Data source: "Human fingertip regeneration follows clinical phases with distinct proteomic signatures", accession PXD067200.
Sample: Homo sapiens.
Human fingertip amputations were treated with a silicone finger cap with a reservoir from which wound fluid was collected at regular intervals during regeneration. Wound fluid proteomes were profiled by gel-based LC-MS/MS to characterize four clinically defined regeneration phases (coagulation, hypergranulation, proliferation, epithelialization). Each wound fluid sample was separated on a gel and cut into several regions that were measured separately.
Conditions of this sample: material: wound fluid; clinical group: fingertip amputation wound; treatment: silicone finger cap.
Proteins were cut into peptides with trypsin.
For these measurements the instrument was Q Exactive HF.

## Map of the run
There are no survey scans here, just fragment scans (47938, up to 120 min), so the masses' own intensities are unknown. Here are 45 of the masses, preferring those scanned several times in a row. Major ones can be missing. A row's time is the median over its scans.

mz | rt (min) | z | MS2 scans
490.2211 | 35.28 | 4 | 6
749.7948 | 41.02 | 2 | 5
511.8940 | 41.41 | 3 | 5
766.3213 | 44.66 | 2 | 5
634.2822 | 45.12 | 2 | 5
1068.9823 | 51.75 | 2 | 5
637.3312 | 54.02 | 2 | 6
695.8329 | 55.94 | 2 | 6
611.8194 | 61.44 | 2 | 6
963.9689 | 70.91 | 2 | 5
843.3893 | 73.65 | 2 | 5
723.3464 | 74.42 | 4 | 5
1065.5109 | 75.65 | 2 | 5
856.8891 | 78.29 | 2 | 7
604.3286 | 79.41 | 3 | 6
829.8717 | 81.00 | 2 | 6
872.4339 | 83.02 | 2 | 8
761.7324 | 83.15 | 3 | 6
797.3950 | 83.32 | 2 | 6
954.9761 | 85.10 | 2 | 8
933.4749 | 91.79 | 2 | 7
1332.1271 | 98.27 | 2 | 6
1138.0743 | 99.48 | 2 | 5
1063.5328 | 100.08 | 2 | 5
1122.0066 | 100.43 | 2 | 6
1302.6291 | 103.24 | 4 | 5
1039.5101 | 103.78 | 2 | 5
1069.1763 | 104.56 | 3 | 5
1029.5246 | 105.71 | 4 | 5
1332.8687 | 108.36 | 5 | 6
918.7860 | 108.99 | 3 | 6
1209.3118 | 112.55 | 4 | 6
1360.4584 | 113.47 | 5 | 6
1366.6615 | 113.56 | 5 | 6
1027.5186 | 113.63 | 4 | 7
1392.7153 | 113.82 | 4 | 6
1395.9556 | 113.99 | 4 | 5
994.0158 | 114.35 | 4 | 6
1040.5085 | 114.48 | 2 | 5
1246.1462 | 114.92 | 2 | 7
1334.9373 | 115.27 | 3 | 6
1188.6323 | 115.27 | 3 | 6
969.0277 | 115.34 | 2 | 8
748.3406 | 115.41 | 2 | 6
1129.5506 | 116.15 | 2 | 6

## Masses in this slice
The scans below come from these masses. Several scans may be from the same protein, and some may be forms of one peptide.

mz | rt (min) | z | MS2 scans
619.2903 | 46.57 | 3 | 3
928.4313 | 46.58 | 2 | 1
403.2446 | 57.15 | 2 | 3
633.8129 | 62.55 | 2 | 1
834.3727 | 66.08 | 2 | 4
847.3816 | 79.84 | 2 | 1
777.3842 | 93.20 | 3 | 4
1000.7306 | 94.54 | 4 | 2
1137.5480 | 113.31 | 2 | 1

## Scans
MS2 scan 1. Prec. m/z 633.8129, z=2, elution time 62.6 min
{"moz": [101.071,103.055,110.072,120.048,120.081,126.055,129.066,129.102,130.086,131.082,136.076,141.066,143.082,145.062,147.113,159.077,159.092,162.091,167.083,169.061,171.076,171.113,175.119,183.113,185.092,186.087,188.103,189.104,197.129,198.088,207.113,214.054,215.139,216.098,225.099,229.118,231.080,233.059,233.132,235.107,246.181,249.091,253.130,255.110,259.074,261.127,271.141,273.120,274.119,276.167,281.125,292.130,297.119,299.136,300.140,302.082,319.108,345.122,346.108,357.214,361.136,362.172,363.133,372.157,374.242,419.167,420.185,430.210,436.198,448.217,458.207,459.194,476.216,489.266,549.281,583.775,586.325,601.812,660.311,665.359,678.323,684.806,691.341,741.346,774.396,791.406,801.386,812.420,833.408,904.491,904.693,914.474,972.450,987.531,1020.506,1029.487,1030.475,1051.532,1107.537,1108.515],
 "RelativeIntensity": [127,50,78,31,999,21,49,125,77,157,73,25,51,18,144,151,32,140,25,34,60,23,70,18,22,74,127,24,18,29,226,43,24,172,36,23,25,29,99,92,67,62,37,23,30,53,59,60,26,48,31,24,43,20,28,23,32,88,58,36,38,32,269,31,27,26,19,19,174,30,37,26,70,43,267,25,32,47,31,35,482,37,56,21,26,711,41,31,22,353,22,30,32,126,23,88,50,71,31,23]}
Peptide candidates:
#1 NTM[+15.9949]ILEIC[+57.0215]TR [confident]
Source protein: Complement C3 (C3, P01024)
Assigned peaks: {"175.119": "y1", "188.103": "a2", "198.088": "b2-H2O", "216.098": "b2", "276.167": "y2", "299.136": "b3-CH4SO", "345.122": "b3-H2O", "346.108": "b3-NH3", "362.172": "int. TM[+15.9949]I", "363.133": "b3", "419.167": "y3-NH3", "436.198": "y3", "458.207": "b4-H2O", "459.194": "b4-NH3", "476.216": "b4", "549.281": "y4", "601.812": "p-CH4SO 2+", "660.311": "y5-H2O", "678.323": "y5", "791.406": "y6", "904.491": "y7", "987.531": "y8-CH4SO", "1051.532": "y8"}

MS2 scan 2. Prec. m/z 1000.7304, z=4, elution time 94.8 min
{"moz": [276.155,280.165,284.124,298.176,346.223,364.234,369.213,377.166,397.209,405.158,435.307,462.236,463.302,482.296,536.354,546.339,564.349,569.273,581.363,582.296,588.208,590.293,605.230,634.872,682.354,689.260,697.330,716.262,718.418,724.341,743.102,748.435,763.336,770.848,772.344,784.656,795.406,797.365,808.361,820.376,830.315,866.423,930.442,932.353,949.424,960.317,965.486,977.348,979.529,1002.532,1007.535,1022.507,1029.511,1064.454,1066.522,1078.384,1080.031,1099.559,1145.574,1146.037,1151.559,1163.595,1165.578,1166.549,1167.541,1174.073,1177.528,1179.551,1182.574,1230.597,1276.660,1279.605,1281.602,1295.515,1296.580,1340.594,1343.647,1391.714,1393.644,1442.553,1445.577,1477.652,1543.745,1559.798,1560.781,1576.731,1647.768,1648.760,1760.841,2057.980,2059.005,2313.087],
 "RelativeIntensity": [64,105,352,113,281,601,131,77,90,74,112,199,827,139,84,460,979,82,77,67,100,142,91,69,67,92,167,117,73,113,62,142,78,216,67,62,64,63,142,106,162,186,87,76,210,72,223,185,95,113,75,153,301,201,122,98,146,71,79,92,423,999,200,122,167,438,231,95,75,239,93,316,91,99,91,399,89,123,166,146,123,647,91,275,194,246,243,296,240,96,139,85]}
Peptide candidates:
#1 HLIVTPSGC[+57.0215]GEQNM[+15.9949]IGMTPTVIAVHYLDETEQWEK [confident]
Source protein: Complement C3 (C3, P01024)
Assigned peaks: {"276.155": "y2", "280.165": "int. VTP-H2O", "298.176": "int. VTP", "346.223": "b3-H2O", "364.234": "b3", "435.307": "a4", "462.236": "y3", "463.302": "b4", "482.296": "int. PTVIA", "536.354": "a5", "546.339": "b5-H2O", "564.349": "b5", "581.363": "int. PTVIAV", "588.208": "int. PSGC[+57.0215]GE", "590.293": "y4", "697.330": "b13 2+", "748.435": "b7", "770.848": "b14 2+", "820.376": "y6", "949.424": "y7", "965.486": "b9", "1022.507": "b10", "1029.511": "y17 2+", "1064.454": "y8", "1080.031": "y18 2+", "1145.574": "y19 2+", "1151.559": "b11", "1174.073": "y20 2+", "1177.528": "y9", "1230.597": "y21 2+", "1279.605": "b12", "1340.594": "y10", "1393.644": "b13", "1477.652": "y11", "1576.731": "y12", "1647.768": "y13", "1648.760": "y13 iso1", "1760.841": "y14", "2057.980": "y17"}

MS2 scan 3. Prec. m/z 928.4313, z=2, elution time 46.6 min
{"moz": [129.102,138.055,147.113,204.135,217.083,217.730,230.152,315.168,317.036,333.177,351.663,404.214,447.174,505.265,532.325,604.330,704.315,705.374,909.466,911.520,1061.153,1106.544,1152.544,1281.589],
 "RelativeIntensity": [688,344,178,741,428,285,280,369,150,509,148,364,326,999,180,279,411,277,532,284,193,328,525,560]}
Peptide candidates:
#1 SEETKENEGFTVTAEGK [confident]
Source protein: Complement C3 (C3, P01024)
Assigned peaks: {"129.102": "y1-H2O", "147.113": "y1", "204.135": "y2", "217.083": "b2", "230.152": "int. TK", "315.168": "y3-H2O", "333.177": "y3", "404.214": "y4", "447.174": "b4", "505.265": "y5", "604.330": "y6", "704.315": "b6", "705.374": "y7", "909.466": "y9", "1152.544": "y11", "1281.589": "y12"}

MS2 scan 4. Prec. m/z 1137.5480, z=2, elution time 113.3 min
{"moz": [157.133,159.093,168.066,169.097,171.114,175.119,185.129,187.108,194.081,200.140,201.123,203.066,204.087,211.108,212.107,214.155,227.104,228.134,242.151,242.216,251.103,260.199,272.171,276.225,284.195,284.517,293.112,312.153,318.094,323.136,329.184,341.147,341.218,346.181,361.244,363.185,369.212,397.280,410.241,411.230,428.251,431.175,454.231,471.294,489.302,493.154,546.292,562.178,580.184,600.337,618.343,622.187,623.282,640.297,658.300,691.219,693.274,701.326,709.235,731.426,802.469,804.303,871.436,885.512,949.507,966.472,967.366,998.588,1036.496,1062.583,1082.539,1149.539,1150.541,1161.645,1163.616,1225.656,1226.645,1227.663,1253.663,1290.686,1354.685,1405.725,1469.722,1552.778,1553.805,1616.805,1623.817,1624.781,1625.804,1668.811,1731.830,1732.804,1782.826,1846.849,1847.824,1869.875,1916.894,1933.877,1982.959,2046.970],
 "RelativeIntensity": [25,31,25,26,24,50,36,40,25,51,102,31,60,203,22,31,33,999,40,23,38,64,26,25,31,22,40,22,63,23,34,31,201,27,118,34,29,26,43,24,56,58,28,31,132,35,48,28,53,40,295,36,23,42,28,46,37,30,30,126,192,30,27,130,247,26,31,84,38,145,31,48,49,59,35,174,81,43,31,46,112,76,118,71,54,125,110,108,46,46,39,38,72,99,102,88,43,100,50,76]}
Peptide candidates:
#1 VQLSN[+0.9840]DFDEYIM[+15.9949]AIEQTIK [probable]
Source protein: Complement C3 (C3, P01024)
Assigned peaks: {"157.133": "int. AI-CO", "185.129": "int. AI", "200.140": "a2", "201.123": "int. LS", "203.066": "int. SN[+0.9840]", "211.108": "b2-NH3", "214.155": "int. QL-CO", "228.134": "b2", "242.151": "int. QL", "260.199": "y2", "293.112": "int. EY", "318.094": "int. SN[+0.9840]D", "329.184": "int. QLS", "341.218": "b3", "361.244": "y3", "410.241": "b4-H2O", "411.230": "b4-NH3", "428.251": "b4", "431.175": "int. LSN[+0.9840]D", "471.294": "y4-H2O", "489.302": "y4", "493.154": "int. N[+0.9840]DFD", "600.337": "y5-H2O", "618.343": "y5", "640.297": "b6-H2O", "658.300": "b6", "731.426": "y6", "802.469": "y7", "949.507": "y8", "998.588": "y9-CH4SO", "1062.583": "y9", "1225.656": "y10", "1354.685": "y11", "1405.725": "y12-CH4SO", "1469.722": "y12", "1616.805": "y13", "1731.830": "y14", "1846.849": "y15", "1869.875": "y16-CH4SO", "1933.877": "y16", "1982.959": "y17-CH4SO", "2046.970": "y17"}

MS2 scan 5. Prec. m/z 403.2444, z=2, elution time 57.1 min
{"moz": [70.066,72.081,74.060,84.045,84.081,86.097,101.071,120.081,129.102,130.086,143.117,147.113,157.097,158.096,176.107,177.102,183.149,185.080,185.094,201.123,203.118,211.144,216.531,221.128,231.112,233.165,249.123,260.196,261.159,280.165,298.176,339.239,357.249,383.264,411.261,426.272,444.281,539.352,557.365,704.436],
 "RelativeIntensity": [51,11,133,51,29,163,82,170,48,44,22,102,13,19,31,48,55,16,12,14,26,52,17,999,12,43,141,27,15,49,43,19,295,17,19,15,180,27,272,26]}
Peptide candidates:
#1 TFISPIK [confident]
Source protein: Complement C3 (C3, P01024)
Assigned peaks: {"70.066": "imm P", "74.060": "a1", "84.081": "imm K-NH3", "86.097": "imm L/I", "120.081": "imm F", "129.102": "y1-H2O", "130.086": "y1-NH3", "147.113": "y1", "183.149": "int. PI-CO", "201.123": "int. IS", "211.144": "int. PI", "221.128": "a2", "231.112": "b2-H2O", "233.165": "int. FI-CO", "249.123": "b2", "260.196": "y2", "261.159": "int. FI", "280.165": "int. ISP-H2O", "298.176": "int. ISP", "339.239": "y3-H2O", "357.249": "y3", "411.261": "int. ISPI", "426.272": "y4-H2O", "444.281": "y4", "539.352": "y5-H2O", "557.365": "y5", "704.436": "y6"}

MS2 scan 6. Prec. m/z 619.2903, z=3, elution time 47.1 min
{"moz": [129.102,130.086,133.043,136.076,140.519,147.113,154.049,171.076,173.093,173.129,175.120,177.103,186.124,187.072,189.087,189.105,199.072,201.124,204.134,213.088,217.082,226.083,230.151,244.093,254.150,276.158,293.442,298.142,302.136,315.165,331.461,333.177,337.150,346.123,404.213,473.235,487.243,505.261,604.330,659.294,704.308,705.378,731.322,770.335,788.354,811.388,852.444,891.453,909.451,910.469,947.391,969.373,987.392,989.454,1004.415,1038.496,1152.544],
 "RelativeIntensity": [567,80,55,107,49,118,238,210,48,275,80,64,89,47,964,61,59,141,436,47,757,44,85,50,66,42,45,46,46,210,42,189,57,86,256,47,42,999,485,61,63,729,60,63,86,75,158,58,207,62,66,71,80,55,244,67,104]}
The same neutral mass as scan 3, at another charge. Recurring here: scan 3's y1, y2, y3, y4, y5, y6, y7 and y11.
Peptide candidates:
#1 SEETKENEGFTVTAEGK [confident]
Source protein: Complement C3 (C3, P01024)
Assigned peaks: {"129.102": "y1-H2O", "130.086": "y1-NH3", "147.113": "y1", "173.093": "int. TA", "173.129": "int. TV-CO", "186.124": "y2-H2O", "187.072": "int. EG", "189.087": "a2", "199.072": "b2-H2O", "201.124": "int. TV", "204.134": "y2", "217.082": "b2", "226.083": "int. EN-H2O", "230.151": "int. TK", "244.093": "int. EN", "302.136": "int. TAE", "315.165": "y3-H2O", "333.177": "y3", "346.123": "b3", "404.213": "y4", "473.235": "int. TKEN", "487.243": "y5-H2O", "505.261": "y5", "604.330": "y6", "704.308": "b6", "705.378": "y7", "811.388": "y15-H2O 2+", "852.444": "y8", "891.453": "y9-H2O", "947.391": "b8", "987.392": "b9-NH3", "1004.415": "b9", "1038.496": "y10", "1152.544": "y11"}

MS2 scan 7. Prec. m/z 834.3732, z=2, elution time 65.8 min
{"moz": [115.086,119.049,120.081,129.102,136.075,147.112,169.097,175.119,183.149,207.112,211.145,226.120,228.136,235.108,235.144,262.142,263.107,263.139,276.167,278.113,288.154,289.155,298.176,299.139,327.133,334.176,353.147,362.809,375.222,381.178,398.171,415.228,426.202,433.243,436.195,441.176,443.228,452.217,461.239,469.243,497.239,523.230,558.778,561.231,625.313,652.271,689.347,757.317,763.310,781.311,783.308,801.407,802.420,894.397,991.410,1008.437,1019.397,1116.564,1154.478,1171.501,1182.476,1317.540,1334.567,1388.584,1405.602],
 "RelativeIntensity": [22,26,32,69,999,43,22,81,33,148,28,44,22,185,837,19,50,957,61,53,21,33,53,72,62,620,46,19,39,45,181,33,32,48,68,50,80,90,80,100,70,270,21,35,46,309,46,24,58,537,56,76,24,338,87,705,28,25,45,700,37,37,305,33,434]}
Peptide candidates:
#1 VYAYYNLEESC[+57.0215]TR [confident]
Source protein: Complement C3 (C3, P01024)
Assigned peaks: {"136.075": "imm Y", "175.119": "y1", "207.112": "int. YA-CO", "228.136": "int. NL", "235.108": "int. YA", "235.144": "a2", "263.139": "b2", "276.167": "y2", "278.113": "int. YN", "299.139": "int. YY-CO", "327.133": "int. YY", "334.176": "b3", "398.171": "int. YAY", "436.195": "y3", "441.176": "int. YYN", "469.243": "a4", "497.239": "b4", "523.230": "y4", "561.231": "int. YAYY", "652.271": "y5", "757.317": "b6-NH3", "763.310": "y6-H2O", "781.311": "y6", "894.397": "y7", "991.410": "y8-NH3", "1008.437": "y8", "1154.478": "y9-NH3", "1171.501": "y9", "1317.540": "y10-NH3", "1334.567": "y10", "1388.584": "y11-NH3", "1405.602": "y11"}

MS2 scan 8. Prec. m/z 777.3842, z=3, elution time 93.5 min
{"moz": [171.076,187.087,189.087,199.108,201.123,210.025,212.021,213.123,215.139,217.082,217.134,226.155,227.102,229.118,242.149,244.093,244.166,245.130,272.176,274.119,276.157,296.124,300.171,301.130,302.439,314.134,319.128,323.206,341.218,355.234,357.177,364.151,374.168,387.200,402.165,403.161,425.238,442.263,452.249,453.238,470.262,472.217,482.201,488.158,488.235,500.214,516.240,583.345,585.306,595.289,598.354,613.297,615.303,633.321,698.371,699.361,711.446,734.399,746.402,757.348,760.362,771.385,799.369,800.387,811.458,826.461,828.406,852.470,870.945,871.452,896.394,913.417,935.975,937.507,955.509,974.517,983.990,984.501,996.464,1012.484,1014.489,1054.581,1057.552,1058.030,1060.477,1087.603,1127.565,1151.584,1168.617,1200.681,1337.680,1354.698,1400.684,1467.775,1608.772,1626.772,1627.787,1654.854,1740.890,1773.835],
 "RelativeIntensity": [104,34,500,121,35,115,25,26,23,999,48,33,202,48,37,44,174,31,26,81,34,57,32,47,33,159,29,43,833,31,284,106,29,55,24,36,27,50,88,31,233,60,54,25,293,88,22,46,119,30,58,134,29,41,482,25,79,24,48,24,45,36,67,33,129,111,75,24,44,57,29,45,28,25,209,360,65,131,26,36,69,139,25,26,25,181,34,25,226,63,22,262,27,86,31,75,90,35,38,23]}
Peptide candidates:
#1 SEFPESWLWNVEDLKEPPK [confident]
Source protein: Complement C3 (C3, P01024)
Assigned peaks: {"189.087": "a2", "199.108": "int. PE-CO", "201.123": "int. VE-CO", "217.082": "b2", "217.134": "int. FP-CO", "226.155": "y2-H2O", "227.102": "int. PE", "229.118": "int. VE", "244.166": "y2", "245.130": "int. FP", "272.176": "int. WL-CO", "274.119": "int. SW", "296.124": "int. PES-H2O", "300.171": "int. WL", "301.130": "int. WN", "314.134": "int. PES", "323.206": "y3-H2O", "341.218": "y3", "364.151": "b3", "374.168": "int. EFP", "387.200": "int. SWL", "403.161": "int. ESW", "452.249": "y4-H2O", "453.238": "y4-NH3", "470.262": "y4", "500.214": "int. PESW", "598.354": "y5", "613.297": "int. PESWL", "711.446": "y6", "734.399": "y12 2+", "771.385": "p-H2O 3+", "826.461": "y7", "870.945": "y14 2+", "871.452": "y14 2+ iso1", "937.507": "y8-H2O", "955.509": "y8", "983.990": "y16 2+", "1054.581": "y9", "1057.552": "y17 2+", "1151.584": "y10-NH3", "1168.617": "y10", "1337.680": "y11-NH3", "1354.698": "y11", "1467.775": "y12", "1740.890": "y14"}

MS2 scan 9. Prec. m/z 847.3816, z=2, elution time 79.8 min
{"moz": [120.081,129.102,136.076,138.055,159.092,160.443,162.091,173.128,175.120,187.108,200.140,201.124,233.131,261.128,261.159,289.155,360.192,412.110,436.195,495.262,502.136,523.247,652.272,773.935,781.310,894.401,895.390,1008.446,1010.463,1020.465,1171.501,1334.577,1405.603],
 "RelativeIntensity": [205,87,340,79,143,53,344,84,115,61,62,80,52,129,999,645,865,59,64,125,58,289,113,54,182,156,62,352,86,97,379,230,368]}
Compared with scan 7, this peptide measures about 26.02 Da heavier. Recurring here: that scan's y3, y5, y6, y7, y8, y9, y10 and y11. Moved by the same mass: that scan's b2 to 289.155, b3 to 360.192, b4 to 523.247.
Peptide candidates:
#1 [+26.0157]-VYAYYNLEESC[+57.0215]TR [likely]
Source protein: Complement C3 (C3, P01024), if the peptide is right
Assigned peaks: {"136.076": "imm Y", "175.120": "y1", "261.159": "a2", "289.155": "b2", "360.192": "b3", "436.195": "y3", "495.262": "a4", "523.247": "b4", "652.272": "y5", "781.310": "y6", "894.401": "y7", "1008.446": "y8", "1171.501": "y9", "1334.577": "y10", "1405.603": "y11"}

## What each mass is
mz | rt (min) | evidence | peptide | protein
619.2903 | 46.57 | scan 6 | SEETKENEGFTVTAEGK | C3
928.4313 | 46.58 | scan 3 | SEETKENEGFTVTAEGK | C3
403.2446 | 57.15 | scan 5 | TFISPIK | C3
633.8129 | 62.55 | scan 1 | NTM[+15.9949]ILEIC[+57.0215]TR | C3
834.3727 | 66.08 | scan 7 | VYAYYNLEESC[+57.0215]TR | C3
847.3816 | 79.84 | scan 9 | [+26.0157]-VYAYYNLEESC[+57.0215]TR (uncertain) | C3, if the peptide is right
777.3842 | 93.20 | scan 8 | SEFPESWLWNVEDLKEPPK | C3
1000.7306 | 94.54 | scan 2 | HLIVTPSGC[+57.0215]GEQNM[+15.9949]IGMTPTVIAVHYLDETEQWEK | C3
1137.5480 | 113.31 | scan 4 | VQLSN[+0.9840]DFDEYIM[+15.9949]AIEQTIK | C3

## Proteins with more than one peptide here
- Scans 1, 2, 3, 4, 5, 6, 7 and 8: 7 peptides of Complement C3 (C3, P01024). These scans cover residues 765-783, 1002-1036, 1321-1337, 1382-1391, 1479-1491, 1552-1570 and 1583-1589 of its 1663 residues. Scan 9 may belong here too.